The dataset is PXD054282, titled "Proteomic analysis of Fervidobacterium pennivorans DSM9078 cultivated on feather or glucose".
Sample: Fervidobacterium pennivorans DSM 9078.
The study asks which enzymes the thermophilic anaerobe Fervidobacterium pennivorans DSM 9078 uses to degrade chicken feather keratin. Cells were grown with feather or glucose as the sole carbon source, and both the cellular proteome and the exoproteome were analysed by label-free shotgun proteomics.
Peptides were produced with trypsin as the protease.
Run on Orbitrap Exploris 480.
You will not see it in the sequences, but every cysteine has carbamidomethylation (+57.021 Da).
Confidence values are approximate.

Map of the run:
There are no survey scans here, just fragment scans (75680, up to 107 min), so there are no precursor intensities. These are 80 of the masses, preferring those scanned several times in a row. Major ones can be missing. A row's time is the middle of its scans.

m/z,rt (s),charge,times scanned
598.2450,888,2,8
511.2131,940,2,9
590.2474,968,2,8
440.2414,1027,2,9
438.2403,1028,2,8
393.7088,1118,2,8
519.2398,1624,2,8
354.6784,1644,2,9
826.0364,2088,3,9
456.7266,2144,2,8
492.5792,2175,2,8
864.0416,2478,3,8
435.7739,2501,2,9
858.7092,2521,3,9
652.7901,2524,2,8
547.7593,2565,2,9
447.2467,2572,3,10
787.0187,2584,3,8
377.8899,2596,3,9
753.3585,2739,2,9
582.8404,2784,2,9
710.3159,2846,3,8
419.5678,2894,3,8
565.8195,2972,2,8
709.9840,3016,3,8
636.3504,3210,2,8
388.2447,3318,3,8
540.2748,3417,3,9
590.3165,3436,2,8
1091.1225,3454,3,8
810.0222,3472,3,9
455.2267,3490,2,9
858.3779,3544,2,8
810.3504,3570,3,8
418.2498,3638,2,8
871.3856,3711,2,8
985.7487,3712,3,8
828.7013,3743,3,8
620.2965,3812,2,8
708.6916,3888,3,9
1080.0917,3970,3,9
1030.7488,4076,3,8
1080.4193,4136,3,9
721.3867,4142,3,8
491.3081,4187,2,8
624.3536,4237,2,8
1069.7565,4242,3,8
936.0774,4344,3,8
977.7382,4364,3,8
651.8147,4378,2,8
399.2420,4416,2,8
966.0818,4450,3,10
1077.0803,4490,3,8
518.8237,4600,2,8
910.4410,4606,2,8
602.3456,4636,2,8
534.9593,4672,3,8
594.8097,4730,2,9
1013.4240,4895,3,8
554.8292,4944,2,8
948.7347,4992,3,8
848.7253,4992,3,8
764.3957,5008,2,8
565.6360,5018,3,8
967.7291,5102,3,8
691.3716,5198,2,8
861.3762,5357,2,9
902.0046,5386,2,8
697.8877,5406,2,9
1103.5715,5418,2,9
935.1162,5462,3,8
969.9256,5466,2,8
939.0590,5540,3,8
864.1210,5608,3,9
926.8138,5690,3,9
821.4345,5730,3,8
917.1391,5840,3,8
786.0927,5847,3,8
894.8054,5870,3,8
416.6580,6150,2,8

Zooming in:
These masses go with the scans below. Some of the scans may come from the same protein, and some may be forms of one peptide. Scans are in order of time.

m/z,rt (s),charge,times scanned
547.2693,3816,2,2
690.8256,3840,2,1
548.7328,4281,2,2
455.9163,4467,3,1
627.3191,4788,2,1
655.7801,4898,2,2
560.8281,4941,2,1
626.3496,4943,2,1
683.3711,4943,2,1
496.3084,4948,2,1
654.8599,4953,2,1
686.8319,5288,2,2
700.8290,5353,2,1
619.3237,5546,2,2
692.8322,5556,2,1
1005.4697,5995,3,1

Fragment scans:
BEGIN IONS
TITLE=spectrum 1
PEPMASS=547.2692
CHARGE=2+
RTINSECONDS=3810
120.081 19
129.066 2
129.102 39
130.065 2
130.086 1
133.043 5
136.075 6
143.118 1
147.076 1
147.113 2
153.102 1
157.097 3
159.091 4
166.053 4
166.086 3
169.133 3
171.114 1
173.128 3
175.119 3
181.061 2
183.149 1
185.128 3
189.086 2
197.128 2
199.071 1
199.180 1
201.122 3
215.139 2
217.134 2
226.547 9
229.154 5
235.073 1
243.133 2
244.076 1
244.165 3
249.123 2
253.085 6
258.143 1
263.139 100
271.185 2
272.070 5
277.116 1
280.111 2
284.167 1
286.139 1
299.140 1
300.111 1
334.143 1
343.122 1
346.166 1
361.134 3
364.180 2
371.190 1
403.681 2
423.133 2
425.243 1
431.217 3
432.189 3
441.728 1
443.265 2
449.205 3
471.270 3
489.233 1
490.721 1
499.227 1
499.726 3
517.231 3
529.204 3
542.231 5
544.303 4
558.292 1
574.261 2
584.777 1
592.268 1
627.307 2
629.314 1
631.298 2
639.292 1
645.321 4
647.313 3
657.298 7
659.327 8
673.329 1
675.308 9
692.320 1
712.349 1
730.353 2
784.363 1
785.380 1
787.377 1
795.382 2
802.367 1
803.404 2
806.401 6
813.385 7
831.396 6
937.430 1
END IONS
Peaks accounted for: 166.086 y1 +F; 263.139 y2 +P; 364.180 y3 +T; 937.430 y8; 157.097 b2 +GV; 471.270 b4 +KW; 673.329 b6 +SD; 730.353 b7 +G; 831.396 b8 +T; 712.349 b7-H2O; 813.385 b8-H2O; 129.102 a2; 803.404 a8; 361.134 internal SDGT; 120.081 F immonium; 159.091 W immonium
Proposed peptide: GVKWSDGTPF
How sure: 0.98
From: ABC-type dipeptide transport system, periplasmic component (Ferpe_1837, H9UEE5)

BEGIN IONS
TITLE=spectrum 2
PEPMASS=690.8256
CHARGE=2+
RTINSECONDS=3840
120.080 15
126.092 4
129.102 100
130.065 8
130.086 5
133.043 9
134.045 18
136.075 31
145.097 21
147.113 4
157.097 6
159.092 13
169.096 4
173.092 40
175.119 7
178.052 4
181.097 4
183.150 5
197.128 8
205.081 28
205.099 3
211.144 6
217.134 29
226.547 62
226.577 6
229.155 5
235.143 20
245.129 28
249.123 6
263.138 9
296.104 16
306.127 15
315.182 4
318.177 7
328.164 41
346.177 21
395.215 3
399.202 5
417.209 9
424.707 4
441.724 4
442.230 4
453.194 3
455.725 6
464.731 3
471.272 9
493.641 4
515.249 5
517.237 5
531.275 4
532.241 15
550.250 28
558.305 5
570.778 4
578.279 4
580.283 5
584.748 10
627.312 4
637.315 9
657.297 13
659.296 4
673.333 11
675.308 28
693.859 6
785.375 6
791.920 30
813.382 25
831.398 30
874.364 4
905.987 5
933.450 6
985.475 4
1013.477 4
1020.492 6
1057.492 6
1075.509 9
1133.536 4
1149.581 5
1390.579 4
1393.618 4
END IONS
Against scan 1, this peptide measures about 287.11 Da heavier. The peaks in common include scan 1's b2, b4, b6 and b8. Shifted by that mass: that scan's y1 to 453.194 (y4 here), y2 to 550.250 (y5 here).
Peaks accounted for: 134.045 y1 +D; 205.081 y2 +A; 306.127 y3 +T; 453.194 y4 +F; 550.250 y5 +P; 157.097 b2 +GV; 471.272 b4 +KW; 558.305 b5 +S; 673.333 b6 +D; 831.398 b8 +GT; 464.731 b9 2+ +P; 1075.509 b10 +F; 532.241 y5-H2O; 328.164 b6-H2O 2+; 813.382 b8-H2O; 455.725 b9-H2O 2+; 1057.492 b10-H2O; 580.283 b11-NH3 2+; 129.102 a2; 346.177 internal TPF; 517.237 internal KWSD; 120.080 F immonium; 159.092 W immonium
Proposed peptide: GVKWSDGTPFTAD
How sure: 0.99
From: ABC-type dipeptide transport system, periplasmic component (Ferpe_1837, H9UEE5)

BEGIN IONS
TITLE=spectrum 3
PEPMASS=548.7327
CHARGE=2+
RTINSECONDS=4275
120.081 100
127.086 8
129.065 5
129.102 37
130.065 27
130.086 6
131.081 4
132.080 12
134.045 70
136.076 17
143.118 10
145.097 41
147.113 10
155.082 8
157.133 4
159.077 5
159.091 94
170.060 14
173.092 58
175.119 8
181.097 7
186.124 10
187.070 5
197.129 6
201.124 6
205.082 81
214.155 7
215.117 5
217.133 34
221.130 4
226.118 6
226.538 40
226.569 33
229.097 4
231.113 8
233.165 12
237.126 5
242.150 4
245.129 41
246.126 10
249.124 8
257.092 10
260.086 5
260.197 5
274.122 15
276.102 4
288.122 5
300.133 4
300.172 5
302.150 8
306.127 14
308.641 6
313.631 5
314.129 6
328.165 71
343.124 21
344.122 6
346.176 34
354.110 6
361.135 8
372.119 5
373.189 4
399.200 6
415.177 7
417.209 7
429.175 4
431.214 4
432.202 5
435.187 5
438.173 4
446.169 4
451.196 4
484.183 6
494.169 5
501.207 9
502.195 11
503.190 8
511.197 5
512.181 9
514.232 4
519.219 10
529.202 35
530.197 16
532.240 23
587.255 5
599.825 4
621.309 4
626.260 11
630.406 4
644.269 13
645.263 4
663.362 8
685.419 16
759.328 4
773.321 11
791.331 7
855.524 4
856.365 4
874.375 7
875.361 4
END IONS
Compared with scan 2, this peptide measures about 284.19 Da lighter. Recurring here: that scan's y1, y2 and y3. Shifted by that mass: scan 2's b5 to 274.122 (b2 here), b10 to 791.331 (b7 here).
Peaks accounted for: 134.045 y1 +D; 205.082 y2 +A; 306.127 y3 +T; 274.122 b2 +WS; 446.169 b4 +DG; 644.269 b6 +TP; 791.331 b7 +F; 187.070 y2-H2O; 288.122 y3-H2O; 435.187 y4-H2O; 532.240 y5-H2O; 529.202 b5-H2O; 626.260 b6-H2O; 773.321 b7-H2O; 874.375 b8-H2O; 246.126 a2; 260.086 internal SDG; 328.165 internal TPF-H2O; 346.176 internal TPF; 361.135 internal SDGT; 120.081 F immonium; 159.091 W immonium
Proposed peptide: WSDGTPFTAD
How sure: 0.99
From: ABC-type dipeptide transport system, periplasmic component (Ferpe_1837, H9UEE5)

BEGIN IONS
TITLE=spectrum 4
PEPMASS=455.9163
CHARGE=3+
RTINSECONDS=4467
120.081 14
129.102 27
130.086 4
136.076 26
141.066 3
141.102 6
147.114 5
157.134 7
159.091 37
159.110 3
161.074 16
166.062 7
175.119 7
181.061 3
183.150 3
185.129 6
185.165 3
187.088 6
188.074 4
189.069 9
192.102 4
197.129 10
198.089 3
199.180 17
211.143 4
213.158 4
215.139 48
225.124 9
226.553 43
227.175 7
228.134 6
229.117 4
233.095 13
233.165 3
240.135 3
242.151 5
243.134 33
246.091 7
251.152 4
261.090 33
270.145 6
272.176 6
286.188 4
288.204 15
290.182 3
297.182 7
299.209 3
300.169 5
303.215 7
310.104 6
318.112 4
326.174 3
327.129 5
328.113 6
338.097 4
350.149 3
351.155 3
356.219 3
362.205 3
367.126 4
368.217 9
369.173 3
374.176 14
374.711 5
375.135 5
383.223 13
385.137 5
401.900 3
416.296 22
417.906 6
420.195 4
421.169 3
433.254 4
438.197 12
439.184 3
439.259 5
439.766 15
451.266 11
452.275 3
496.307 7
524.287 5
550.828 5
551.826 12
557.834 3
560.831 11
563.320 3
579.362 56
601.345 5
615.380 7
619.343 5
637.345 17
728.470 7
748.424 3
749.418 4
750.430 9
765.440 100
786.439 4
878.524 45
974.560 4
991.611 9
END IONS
Peaks accounted for: 147.114 y1 +K; 303.215 y2 +R; 416.296 y3 +L; 579.362 y4 +Y; 290.182 y4 2+; 765.440 y5 +W; 383.223 y5 2+; 878.524 y6 +I; 439.766 y6 2+; 991.611 y7 +I; 496.307 y7 2+; 560.831 y8 2+ +E; 246.091 b3 +GGM; 375.135 b4 +E; 129.102 y1-H2O; 130.086 y1-NH3; 286.188 y2-NH3; 748.424 y5-NH3; 374.711 y5-NH3 2+; 551.826 y8-H2O 2+; 318.112 internal GME; 356.219 internal EII; 374.176 internal MEI; 433.254 internal YLR; 136.076 Y immonium; 159.091 W immonium
Proposed peptide: GGMEIIWYLRK
How sure: 0.99
From: ABC-type dipeptide transport system, periplasmic component (Ferpe_1837, H9UEE5)

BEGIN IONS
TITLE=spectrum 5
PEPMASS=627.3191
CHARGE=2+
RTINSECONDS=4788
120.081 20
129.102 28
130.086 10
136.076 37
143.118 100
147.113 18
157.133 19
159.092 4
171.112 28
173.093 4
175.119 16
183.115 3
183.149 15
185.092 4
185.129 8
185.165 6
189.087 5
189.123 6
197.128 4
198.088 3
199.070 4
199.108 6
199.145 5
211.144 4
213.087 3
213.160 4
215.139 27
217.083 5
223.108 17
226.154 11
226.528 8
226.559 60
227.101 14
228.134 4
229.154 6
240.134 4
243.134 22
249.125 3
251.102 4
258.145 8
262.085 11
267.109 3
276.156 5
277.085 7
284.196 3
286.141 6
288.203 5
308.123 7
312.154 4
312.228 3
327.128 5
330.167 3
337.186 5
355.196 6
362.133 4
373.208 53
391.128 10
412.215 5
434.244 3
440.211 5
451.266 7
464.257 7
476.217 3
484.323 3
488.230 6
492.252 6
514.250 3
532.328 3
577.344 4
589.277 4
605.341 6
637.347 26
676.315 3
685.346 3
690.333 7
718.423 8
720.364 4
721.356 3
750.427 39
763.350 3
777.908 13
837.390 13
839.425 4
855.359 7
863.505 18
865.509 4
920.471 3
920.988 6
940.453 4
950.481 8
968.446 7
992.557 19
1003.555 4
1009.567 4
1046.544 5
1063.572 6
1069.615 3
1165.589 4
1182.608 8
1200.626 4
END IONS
Peaks accounted for: 175.119 y1 +R; 288.203 y2 +L; 451.266 y3 +Y; 637.347 y4 +W; 750.427 y5 +I; 863.505 y6 +I; 992.557 y7 +E; 262.085 b3 +GGM[Oxidation]; 391.128 b4 +E; 434.244 y3-NH3; 198.088 b3-CH4SO; 327.128 b4-CH4SO; 440.211 b5-CH4SO; 136.076 Y immonium; 159.092 W immonium
Proposed peptide: GGM[Oxidation]EIIWYLR
How sure: 0.99
From: ABC-type dipeptide transport system, periplasmic component (Ferpe_1837, H9UEE5)

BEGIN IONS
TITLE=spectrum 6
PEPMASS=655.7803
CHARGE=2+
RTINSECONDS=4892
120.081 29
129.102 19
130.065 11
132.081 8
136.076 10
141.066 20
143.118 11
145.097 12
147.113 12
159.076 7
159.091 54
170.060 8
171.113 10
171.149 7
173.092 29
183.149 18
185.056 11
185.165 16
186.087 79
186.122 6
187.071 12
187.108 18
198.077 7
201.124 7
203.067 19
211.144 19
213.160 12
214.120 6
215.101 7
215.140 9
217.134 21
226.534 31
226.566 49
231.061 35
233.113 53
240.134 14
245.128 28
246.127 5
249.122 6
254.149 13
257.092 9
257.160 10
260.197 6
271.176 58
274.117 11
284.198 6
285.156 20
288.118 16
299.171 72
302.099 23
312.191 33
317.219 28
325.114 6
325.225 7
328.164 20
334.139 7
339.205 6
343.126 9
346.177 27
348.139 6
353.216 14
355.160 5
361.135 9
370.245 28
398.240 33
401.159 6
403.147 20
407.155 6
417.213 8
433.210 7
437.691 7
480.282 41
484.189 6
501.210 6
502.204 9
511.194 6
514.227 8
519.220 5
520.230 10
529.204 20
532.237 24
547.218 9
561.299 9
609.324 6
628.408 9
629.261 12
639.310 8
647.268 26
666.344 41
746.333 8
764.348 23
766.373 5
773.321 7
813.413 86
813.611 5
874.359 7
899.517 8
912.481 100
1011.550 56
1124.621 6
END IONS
Relative to scan 3, the neutral mass is about 214.10 Da heavier. The peaks in common include that scan's b2. Moved by the same mass: scan 3's y1 to 348.139 (y3 here), y3 to 520.230 (y5 here).
Peaks accounted for: 233.113 y2 +DV; 348.139 y3 +D; 520.230 y5 +TA; 764.348 y7 +PF; 274.117 b2 +WS; 547.218 b5 +DGT; 215.101 y2-H2O; 401.159 y4-H2O; 502.204 y5-H2O; 746.333 y7-H2O; 529.204 b5-H2O; 773.321 b7-H2O; 874.359 b8-H2O; 246.127 a2; 519.220 a5; 647.268 prec-NH3 2+; 120.081 F immonium; 159.091 W immonium
Proposed peptide: WSDGTPFTADDV
How sure: 0.80
From: ABC-type dipeptide transport system, periplasmic component (Ferpe_1837, H9UEE5), if the peptide is right

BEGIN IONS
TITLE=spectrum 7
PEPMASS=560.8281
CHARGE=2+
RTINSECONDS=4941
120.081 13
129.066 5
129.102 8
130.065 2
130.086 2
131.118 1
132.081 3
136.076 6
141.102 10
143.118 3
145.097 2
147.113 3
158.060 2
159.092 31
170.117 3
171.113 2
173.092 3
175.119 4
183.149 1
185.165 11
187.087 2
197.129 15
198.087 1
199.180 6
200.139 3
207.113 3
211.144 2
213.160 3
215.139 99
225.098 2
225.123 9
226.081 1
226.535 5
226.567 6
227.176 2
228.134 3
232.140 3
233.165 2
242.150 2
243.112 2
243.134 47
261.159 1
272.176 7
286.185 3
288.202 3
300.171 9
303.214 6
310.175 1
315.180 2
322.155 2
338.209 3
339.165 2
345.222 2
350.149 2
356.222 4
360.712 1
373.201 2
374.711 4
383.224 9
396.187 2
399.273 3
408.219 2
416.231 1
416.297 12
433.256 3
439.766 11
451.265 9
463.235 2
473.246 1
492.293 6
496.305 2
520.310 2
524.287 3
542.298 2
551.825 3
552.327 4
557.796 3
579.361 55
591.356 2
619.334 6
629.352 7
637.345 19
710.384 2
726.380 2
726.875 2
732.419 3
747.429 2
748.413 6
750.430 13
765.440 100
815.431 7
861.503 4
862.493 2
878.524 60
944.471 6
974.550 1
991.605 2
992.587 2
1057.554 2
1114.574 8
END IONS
Against scan 4, the neutral mass is about 245.09 Da lighter. The peaks in common include that scan's y3, y4, y5, y5 2+, y6, y6 2+, y7 and y7 2+.
Peaks accounted for: 147.113 y1 +K; 303.214 y2 +R; 416.297 y3 +L; 579.361 y4 +Y; 765.440 y5 +W; 383.224 y5 2+; 878.524 y6 +I; 439.766 y6 2+; 991.605 y7 +I; 496.305 y7 2+; 243.134 b2 +EI; 356.222 b3 +I; 542.298 b4 +W; 974.550 b7 +YLR; 129.102 y1-H2O; 130.086 y1-NH3; 286.185 y2-NH3; 399.273 y3-NH3; 748.413 y5-NH3; 374.711 y5-NH3 2+; 861.503 y6-NH3; 225.123 b2-H2O; 338.209 b3-H2O; 524.287 b4-H2O; 215.139 a2; 551.825 prec-H2O 2+; 199.180 internal II-CO; 227.176 internal II; 272.176 internal IW-CO; 300.171 internal IW; 322.155 internal WY-CO; 350.149 internal WY; 433.256 internal YLR; 463.235 internal IWY; 619.334 internal WYLR; 136.076 Y immonium; 159.092 W immonium
Proposed peptide: EIIWYLRK
How sure: 0.99
From: ABC-type dipeptide transport system, periplasmic component (Ferpe_1837, H9UEE5)

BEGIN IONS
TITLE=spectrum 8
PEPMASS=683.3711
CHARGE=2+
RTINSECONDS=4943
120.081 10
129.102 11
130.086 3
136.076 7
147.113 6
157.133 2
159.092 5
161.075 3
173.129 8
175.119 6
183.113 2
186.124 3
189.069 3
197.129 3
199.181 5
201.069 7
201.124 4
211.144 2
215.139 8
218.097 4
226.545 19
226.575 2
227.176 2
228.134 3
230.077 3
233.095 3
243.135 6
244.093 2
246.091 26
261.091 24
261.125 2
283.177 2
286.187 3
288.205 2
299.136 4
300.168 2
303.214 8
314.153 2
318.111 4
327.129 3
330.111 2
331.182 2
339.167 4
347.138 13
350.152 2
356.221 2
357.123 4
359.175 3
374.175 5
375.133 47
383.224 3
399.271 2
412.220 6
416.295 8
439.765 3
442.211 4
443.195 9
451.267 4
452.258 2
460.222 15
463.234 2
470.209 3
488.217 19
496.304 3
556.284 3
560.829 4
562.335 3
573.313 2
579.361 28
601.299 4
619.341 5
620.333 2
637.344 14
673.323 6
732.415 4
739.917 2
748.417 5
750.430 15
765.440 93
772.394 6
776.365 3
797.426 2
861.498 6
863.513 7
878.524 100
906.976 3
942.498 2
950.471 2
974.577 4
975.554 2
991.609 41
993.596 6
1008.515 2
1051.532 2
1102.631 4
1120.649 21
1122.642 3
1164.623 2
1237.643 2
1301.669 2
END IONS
The same neutral mass as scan 4, at another charge, but 8 min later. The peaks in common include that scan's y4, y5, y5 2+, y6, y6 2+, y7, y7 2+ and y8 2+.
Peaks accounted for: 147.113 y1 +K; 303.214 y2 +R; 416.295 y3 +L; 579.361 y4 +Y; 765.440 y5 +W; 383.224 y5 2+; 878.524 y6 +I; 439.765 y6 2+; 991.609 y7 +I; 496.304 y7 2+; 1120.649 y8 +E; 560.829 y8 2+; 246.091 b3 +GGM; 375.133 b4 +E; 488.217 b5 +I; 601.299 b6 +I; 129.102 y1-H2O; 130.086 y1-NH3; 286.187 y2-NH3; 399.271 y3-NH3; 562.335 y4-NH3; 748.417 y5-NH3; 861.498 y6-NH3; 974.577 y7-NH3; 1102.631 y8-H2O; 357.123 b4-H2O; 470.209 b5-H2O; 218.097 a3; 347.138 a4; 460.222 a5; 161.075 internal GM-CO; 189.069 internal GM; 199.181 internal II-CO; 215.139 internal EI-CO; 227.176 internal II; 233.095 internal ME-CO; 243.135 internal EI; 261.091 internal ME; 300.168 internal IW; 318.111 internal GME; 350.152 internal WY; 356.221 internal EII; 374.175 internal MEI; 463.234 internal IWY; 136.076 Y immonium; 159.092 W immonium
Proposed peptide: GGMEIIWYLRK
How sure: 0.99
From: ABC-type dipeptide transport system, periplasmic component (Ferpe_1837, H9UEE5)

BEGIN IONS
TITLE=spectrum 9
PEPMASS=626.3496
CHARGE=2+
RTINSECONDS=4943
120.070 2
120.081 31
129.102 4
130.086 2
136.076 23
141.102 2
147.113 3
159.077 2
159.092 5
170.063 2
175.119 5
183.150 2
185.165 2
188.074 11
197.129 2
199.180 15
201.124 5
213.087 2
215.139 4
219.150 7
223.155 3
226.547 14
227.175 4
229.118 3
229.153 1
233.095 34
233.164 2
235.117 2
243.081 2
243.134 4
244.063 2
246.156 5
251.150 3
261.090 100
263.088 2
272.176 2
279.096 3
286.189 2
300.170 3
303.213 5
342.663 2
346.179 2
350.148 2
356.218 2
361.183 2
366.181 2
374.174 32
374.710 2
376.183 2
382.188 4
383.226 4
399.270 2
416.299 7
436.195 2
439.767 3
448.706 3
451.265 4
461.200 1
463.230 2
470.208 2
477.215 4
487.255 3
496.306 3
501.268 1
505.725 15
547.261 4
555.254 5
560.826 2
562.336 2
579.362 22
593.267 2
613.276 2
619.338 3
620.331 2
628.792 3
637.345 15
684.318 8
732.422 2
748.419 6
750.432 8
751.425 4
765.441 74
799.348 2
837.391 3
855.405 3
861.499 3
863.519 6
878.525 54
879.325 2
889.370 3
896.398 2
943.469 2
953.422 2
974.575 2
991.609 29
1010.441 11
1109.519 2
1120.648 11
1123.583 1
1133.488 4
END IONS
Relative to scan 4, this peptide measures about 114.04 Da lighter. Shared peaks include that scan's y4, y5, y5 2+, y6, y6 2+, y7, y7 2+ and y8 2+. Shifted by that mass: scan 4's b4 to 261.090 (b2 here).
Peaks accounted for: 147.113 y1 +K; 303.213 y2 +R; 416.299 y3 +L; 579.362 y4 +Y; 765.441 y5 +W; 383.226 y5 2+; 878.525 y6 +I; 439.767 y6 2+; 991.609 y7 +I; 496.306 y7 2+; 1120.648 y8 +E; 560.826 y8 2+; 261.090 b2 +ME; 374.174 b3 +I; 487.255 b4 +I; 129.102 y1-H2O; 130.086 y1-NH3; 286.189 y2-NH3; 399.270 y3-NH3; 562.336 y4-NH3; 748.419 y5-NH3; 374.710 y5-NH3 2+; 861.499 y6-NH3; 974.575 y7-NH3; 243.081 b2-H2O; 233.095 a2; 346.179 a3; 199.180 internal II-CO; 215.139 internal EI-CO; 227.175 internal II; 243.134 internal EI; 272.176 internal IW-CO; 300.170 internal IW; 350.148 internal WY; 356.218 internal EII; 463.230 internal IWY; 619.338 internal WYLR; 136.076 Y immonium; 159.092 W immonium
Proposed peptide: MEIIWYLRK
How sure: 0.99
From: ABC-type dipeptide transport system, periplasmic component (Ferpe_1837, H9UEE5)

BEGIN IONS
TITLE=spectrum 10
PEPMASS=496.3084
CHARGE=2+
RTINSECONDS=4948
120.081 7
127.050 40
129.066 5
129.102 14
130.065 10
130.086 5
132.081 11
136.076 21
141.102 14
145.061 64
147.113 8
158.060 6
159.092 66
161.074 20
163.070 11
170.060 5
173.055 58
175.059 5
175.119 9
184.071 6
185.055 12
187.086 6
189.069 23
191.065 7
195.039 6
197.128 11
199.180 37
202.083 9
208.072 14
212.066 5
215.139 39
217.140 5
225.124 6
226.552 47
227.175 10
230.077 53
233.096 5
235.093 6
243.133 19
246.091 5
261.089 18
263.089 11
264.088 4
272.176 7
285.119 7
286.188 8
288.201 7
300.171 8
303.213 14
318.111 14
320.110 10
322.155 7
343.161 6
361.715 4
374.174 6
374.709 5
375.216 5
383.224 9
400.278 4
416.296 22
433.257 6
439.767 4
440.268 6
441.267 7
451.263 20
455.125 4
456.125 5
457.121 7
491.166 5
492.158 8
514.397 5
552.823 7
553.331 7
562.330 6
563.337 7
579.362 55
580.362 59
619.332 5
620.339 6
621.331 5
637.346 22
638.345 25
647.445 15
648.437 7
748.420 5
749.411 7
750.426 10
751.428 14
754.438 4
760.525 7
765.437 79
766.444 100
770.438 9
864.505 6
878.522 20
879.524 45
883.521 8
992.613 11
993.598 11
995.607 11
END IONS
Against scan 7, the neutral mass is about 129.04 Da lighter. The peaks in common include that scan's y1, y2, y3, y4, y5, y5 2+, y6 and y6 2+. Shifted by that mass: that scan's b3 to 227.175 (b2 here).
Peaks accounted for: 147.113 y1 +K; 303.213 y2 +R; 416.296 y3 +L; 579.362 y4 +Y; 765.437 y5 +W; 383.224 y5 2+; 878.522 y6 +I; 439.767 y6 2+; 227.175 b2 +II; 129.102 y1-H2O; 130.086 y1-NH3; 286.188 y2-NH3; 562.330 y4-NH3; 748.420 y5-NH3; 374.709 y5-NH3 2+; 199.180 a2; 433.257 internal YLR; 619.332 internal WYLR; 136.076 Y immonium; 159.092 W immonium
Proposed peptide: IIWYLRK
How sure: 0.99
From: ABC-type dipeptide transport system, periplasmic component (Ferpe_1837, H9UEE5)

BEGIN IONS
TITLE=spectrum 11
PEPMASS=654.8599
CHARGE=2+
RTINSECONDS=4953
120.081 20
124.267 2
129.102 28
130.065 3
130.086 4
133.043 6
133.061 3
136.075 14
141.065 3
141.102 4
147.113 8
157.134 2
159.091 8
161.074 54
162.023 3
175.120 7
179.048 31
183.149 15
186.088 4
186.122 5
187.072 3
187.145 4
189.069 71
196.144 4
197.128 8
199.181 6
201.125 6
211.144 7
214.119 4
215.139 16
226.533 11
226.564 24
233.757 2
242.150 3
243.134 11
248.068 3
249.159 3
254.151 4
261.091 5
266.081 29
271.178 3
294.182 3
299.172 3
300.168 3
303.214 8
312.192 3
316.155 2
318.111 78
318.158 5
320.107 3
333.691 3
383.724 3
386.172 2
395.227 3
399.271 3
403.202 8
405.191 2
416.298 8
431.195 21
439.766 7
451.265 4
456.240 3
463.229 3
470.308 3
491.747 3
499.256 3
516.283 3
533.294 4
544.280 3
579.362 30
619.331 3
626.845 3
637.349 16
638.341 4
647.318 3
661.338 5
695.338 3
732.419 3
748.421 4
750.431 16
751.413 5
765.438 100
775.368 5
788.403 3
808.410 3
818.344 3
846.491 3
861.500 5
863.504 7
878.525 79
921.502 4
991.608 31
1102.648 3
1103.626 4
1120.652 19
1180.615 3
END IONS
Relative to scan 9, the neutral mass is about 57.02 Da heavier. Recurring here: scan 9's y2, y3, y4, y5, y6, y6 2+, y7 and y8. Shifted by that mass: that scan's b2 to 318.111 (b3 here), b3 to 431.195 (b4 here), b4 to 544.280 (b5 here).
Peaks accounted for: 147.113 y1 +K; 303.214 y2 +R; 416.298 y3 +L; 579.362 y4 +Y; 765.438 y5 +W; 878.525 y6 +I; 439.766 y6 2+; 991.608 y7 +I; 1120.652 y8 +E; 189.069 b2 +GM; 318.111 b3 +E; 431.195 b4 +I; 544.280 b5 +I; 129.102 y1-H2O; 130.086 y1-NH3; 399.271 y3-NH3; 748.421 y5-NH3; 861.500 y6-NH3; 1102.648 y8-H2O; 1103.626 y8-NH3; 161.074 a2; 403.202 a4; 516.283 a5; 215.139 internal EI-CO; 243.134 internal EI; 261.091 internal ME; 300.168 internal IW; 619.331 internal WYLR; 136.075 Y immonium; 159.091 W immonium
Proposed peptide: GMEIIWYLRK
How sure: 0.99
From: ABC-type dipeptide transport system, periplasmic component (Ferpe_1837, H9UEE5)

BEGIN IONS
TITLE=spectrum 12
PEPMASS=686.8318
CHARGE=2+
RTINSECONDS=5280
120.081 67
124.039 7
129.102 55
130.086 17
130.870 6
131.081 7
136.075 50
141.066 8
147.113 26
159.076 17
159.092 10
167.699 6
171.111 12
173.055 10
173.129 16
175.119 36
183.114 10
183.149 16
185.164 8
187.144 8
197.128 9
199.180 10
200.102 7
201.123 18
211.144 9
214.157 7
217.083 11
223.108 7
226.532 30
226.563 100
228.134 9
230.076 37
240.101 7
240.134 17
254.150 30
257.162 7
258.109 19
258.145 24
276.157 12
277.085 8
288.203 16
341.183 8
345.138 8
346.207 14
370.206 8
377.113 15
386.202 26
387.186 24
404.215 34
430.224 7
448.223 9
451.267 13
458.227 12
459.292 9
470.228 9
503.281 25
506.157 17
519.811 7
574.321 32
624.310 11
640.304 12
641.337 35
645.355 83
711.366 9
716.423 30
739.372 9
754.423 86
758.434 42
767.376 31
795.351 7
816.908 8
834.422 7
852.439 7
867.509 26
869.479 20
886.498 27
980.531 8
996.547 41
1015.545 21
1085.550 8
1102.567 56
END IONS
Compared with scan 5, this peptide measures about 119.03 Da heavier. Shared peaks include that scan's y1, y2 and y3.
Peaks accounted for: 175.119 y1 +R; 288.203 y2 +L; 451.267 y3 +Y; 641.337 y4 +W[Trp->Kynurenin]; 754.423 y5 +I; 867.509 y6 +I; 996.547 y7 +E; 173.055 b2 +DG; 230.076 b3 +G; 377.113 b4 +M[Oxidation]; 506.157 b5 +E; 624.310 y4-NH3; 136.075 Y immonium; 159.092 W immonium
Proposed peptide: DGGM[Oxidation]EIIW[Trp->Kynurenin]YLR
How sure: 0.90
From: ABC-type dipeptide transport system, periplasmic component (Ferpe_1837, H9UEE5)

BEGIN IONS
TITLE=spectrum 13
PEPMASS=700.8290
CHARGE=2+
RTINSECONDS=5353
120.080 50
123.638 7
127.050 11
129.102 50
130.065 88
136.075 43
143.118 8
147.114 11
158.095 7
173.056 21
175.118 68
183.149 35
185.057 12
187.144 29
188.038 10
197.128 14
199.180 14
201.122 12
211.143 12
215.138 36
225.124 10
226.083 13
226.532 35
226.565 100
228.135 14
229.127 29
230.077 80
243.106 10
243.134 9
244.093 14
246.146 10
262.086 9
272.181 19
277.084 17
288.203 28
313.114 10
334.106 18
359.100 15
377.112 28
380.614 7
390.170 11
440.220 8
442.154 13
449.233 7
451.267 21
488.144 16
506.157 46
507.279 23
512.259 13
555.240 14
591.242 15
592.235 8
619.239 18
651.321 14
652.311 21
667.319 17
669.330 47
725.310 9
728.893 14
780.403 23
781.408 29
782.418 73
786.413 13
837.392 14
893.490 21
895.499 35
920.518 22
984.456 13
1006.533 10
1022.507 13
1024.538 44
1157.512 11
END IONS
Relative to scan 12, this peptide measures about 27.99 Da heavier. The peaks in common include that scan's b2, b3, b4, b5, y1, y2 and y3. Moved by the same mass: that scan's y4 to 669.330, y5 to 782.418, y6 to 895.499, y7 to 1024.538.
Peaks accounted for: 175.118 y1 +R; 288.203 y2 +L; 451.267 y3 +Y; 669.330 y4 +W[Dioxidation]; 782.418 y5 +I; 895.499 y6 +I; 1024.538 y7 +E; 173.056 b2 +DG; 230.077 b3 +G; 377.112 b4 +M[Oxidation]; 506.157 b5 +E; 619.239 b6 +I; 158.095 y1-NH3; 651.321 y4-H2O; 652.311 y4-NH3; 1006.533 y7-H2O; 313.114 b4-CH4SO; 359.100 b4-H2O; 442.154 b5-CH4SO; 488.144 b5-H2O; 555.240 b6-CH4SO; 591.242 a6; 262.086 internal GGM[Oxidation]; 334.106 internal GM[Oxidation]E; 390.170 internal M[Oxidation]EI; 136.075 Y immonium
Proposed peptide: DGGM[Oxidation]EIIW[Dioxidation]YLR
How sure: 0.90
From: ABC-type dipeptide transport system, periplasmic component (Ferpe_1837, H9UEE5)

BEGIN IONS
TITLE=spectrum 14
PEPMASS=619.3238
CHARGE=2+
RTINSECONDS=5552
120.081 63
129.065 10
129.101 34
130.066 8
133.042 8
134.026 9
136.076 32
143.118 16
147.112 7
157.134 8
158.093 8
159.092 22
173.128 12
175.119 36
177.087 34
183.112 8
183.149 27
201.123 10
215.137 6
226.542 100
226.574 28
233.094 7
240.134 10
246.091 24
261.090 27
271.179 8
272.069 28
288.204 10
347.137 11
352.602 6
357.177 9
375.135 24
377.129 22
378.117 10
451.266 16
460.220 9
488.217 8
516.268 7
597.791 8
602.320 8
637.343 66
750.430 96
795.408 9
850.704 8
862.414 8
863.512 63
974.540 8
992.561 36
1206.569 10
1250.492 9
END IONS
Against scan 5, the neutral mass is about 15.99 Da lighter. Recurring here: that scan's y1, y2, y3, y4, y5, y6 and y7. Shifted by that mass: scan 5's b3 to 246.091, b4 to 375.135.
Peaks accounted for: 175.119 y1 +R; 288.204 y2 +L; 451.266 y3 +Y; 637.343 y4 +W; 750.430 y5 +I; 863.512 y6 +I; 992.561 y7 +E; 246.091 b3 +GGM; 375.135 b4 +E; 488.217 b5 +I; 158.093 y1-NH3; 271.179 y2-NH3; 974.540 y7-H2O; 347.137 a4; 460.220 a5; 233.094 internal ME-CO; 261.090 internal ME; 136.076 Y immonium; 159.092 W immonium
Proposed peptide: GGMEIIWYLR
How sure: 0.99
From: ABC-type dipeptide transport system, periplasmic component (Ferpe_1837, H9UEE5)

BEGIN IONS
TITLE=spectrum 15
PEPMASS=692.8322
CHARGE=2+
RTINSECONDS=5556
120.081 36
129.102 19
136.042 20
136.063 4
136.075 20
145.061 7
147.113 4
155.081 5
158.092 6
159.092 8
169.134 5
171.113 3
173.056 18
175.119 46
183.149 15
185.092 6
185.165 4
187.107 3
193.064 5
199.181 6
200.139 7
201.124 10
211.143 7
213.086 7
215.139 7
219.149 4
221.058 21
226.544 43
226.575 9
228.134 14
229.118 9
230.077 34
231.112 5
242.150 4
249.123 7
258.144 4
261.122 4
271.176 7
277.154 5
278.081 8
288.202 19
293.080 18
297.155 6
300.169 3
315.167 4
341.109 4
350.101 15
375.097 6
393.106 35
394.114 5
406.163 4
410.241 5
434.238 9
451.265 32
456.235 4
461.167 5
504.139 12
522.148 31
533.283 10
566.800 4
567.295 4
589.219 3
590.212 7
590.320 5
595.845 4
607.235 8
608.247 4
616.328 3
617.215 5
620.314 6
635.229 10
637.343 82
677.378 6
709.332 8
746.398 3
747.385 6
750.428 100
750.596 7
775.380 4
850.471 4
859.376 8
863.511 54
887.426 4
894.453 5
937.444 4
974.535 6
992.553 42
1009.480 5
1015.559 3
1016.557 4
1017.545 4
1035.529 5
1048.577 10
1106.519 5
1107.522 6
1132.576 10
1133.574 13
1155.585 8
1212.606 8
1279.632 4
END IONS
Relative to scan 13, this peptide measures about 15.99 Da lighter. Shared peaks include that scan's b2, b3, y1, y2 and y3.
Peaks accounted for: 175.119 y1 +R; 288.202 y2 +L; 451.265 y3 +Y; 637.343 y4 +W; 750.428 y5 +I; 863.511 y6 +I; 992.553 y7 +E; 1155.585 y8 +M[Dioxidation]; 1212.606 y9 +G; 173.056 b2 +DG; 230.077 b3 +G; 393.106 b4 +M[Dioxidation]; 522.148 b5 +E; 635.229 b6 +I; 158.092 y1-NH3; 271.176 y2-NH3; 434.238 y3-NH3; 620.314 y4-NH3; 974.535 y7-H2O; 375.097 b4-H2O; 504.139 b5-H2O; 617.215 b6-H2O; 145.061 a2; 607.235 a6; 193.064 internal GM[Dioxidation]-CO; 221.058 internal GM[Dioxidation]; 277.154 internal YL; 278.081 internal GGM[Dioxidation]; 293.080 internal M[Dioxidation]E; 300.169 internal IW; 350.101 internal GM[Dioxidation]E; 406.163 internal M[Dioxidation]EI; 136.075 Y immonium; 159.092 W immonium
Proposed peptide: DGGM[Dioxidation]EIIWYLR
How sure: 0.90
From: ABC-type dipeptide transport system, periplasmic component (Ferpe_1837, H9UEE5)

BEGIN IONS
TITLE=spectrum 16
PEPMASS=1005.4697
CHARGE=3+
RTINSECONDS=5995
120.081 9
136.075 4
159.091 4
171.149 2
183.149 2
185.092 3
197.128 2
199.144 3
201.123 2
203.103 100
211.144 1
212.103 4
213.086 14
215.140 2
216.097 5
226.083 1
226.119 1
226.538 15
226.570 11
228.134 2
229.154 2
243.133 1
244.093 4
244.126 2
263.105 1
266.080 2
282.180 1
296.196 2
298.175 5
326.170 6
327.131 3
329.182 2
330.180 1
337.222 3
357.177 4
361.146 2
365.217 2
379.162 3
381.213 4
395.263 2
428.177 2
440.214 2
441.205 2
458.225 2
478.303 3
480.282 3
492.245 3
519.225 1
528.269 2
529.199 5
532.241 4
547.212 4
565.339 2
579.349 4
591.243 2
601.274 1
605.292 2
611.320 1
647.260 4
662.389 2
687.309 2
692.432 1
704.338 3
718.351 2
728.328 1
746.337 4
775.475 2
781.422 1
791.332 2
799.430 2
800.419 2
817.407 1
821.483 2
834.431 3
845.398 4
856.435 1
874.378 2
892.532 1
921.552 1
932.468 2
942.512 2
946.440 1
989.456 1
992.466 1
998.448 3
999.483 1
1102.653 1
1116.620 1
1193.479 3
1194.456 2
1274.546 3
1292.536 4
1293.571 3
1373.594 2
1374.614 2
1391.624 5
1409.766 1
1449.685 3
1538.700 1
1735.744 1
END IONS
Peaks accounted for: 203.103 y2 +PS; 528.269 y5 +PDI; 547.212 b5; 791.332 b7 +PF; 1193.479 b11; 1292.536 b12 +V; 1391.624 b13 +V; 1538.700 b14 +F; 185.092 y2-H2O; 298.175 y3-H2O; 529.199 b5-H2O; 874.378 b8-H2O; 1274.546 b12-H2O; 1373.594 b13-H2O; 361.146 a3; 519.225 a5; 999.483 prec-H2O 3+; 171.149 internal VV-CO; 183.149 internal IP-CO; 197.128 internal TL-H2O; 199.144 internal VV; 211.144 internal IP; 212.103 internal NP; 213.086 internal PD; 215.140 internal TL; 216.097 internal TN; 226.083 internal NE-H2O; 228.134 internal LN; 243.133 internal EI; 244.093 internal NE; 326.170 internal PDI; 327.131 internal NPD; 329.182 internal TLN; 357.177 internal LNE; 379.162 internal YTN; 428.177 internal TNPD; 440.214 internal NPDI; 458.225 internal TLNE; 492.245 internal IYTN; 532.241 internal PFTAD; 120.081 F immonium; 136.075 Y immonium; 159.091 W immonium
Proposed peptide: WSDGTPFTADDVVFTLNEIYTNPDIPS
How sure: 0.90
From: ABC-type dipeptide transport system, periplasmic component (Ferpe_1837, H9UEE5)

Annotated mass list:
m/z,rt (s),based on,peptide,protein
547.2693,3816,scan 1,GVKWSDGTPF,"ABC-type dipeptide transport system, periplasmic component (H9UEE5)"
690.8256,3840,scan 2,GVKWSDGTPFTAD,"ABC-type dipeptide transport system, periplasmic component (H9UEE5)"
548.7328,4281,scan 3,WSDGTPFTAD,"ABC-type dipeptide transport system, periplasmic component (H9UEE5)"
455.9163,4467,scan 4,GGMEIIWYLRK,"ABC-type dipeptide transport system, periplasmic component (H9UEE5)"
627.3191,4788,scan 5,GGM[Oxidation]EIIWYLR,"ABC-type dipeptide transport system, periplasmic component (H9UEE5)"
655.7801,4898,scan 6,WSDGTPFTADDV (uncertain),"ABC-type dipeptide transport system, periplasmic component (H9UEE5), if the peptide is right"
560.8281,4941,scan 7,EIIWYLRK,"ABC-type dipeptide transport system, periplasmic component (H9UEE5)"
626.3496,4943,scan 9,MEIIWYLRK,"ABC-type dipeptide transport system, periplasmic component (H9UEE5)"
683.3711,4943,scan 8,GGMEIIWYLRK,"ABC-type dipeptide transport system, periplasmic component (H9UEE5)"
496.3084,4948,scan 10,IIWYLRK,"ABC-type dipeptide transport system, periplasmic component (H9UEE5)"
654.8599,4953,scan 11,GMEIIWYLRK,"ABC-type dipeptide transport system, periplasmic component (H9UEE5)"
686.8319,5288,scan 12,DGGM[Oxidation]EIIW[Trp->Kynurenin]YLR,"ABC-type dipeptide transport system, periplasmic component (H9UEE5)"
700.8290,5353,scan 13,DGGM[Oxidation]EIIW[Dioxidation]YLR,"ABC-type dipeptide transport system, periplasmic component (H9UEE5)"
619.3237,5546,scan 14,GGMEIIWYLR,"ABC-type dipeptide transport system, periplasmic component (H9UEE5)"
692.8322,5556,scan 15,DGGM[Dioxidation]EIIWYLR,"ABC-type dipeptide transport system, periplasmic component (H9UEE5)"
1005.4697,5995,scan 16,WSDGTPFTADDVVFTLNEIYTNPDIPS,"ABC-type dipeptide transport system, periplasmic component (H9UEE5)"

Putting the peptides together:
- Scans 1, 2, 3, 4, 5, 7, 8, 9, 10, 11, 12, 13, 14, 15 and 16: 11 peptides of ABC-type dipeptide transport system, periplasmic component (Ferpe_1837, H9UEE5). These scans cover residues 95-136 of its 577 residues. Scan 6 may belong here too.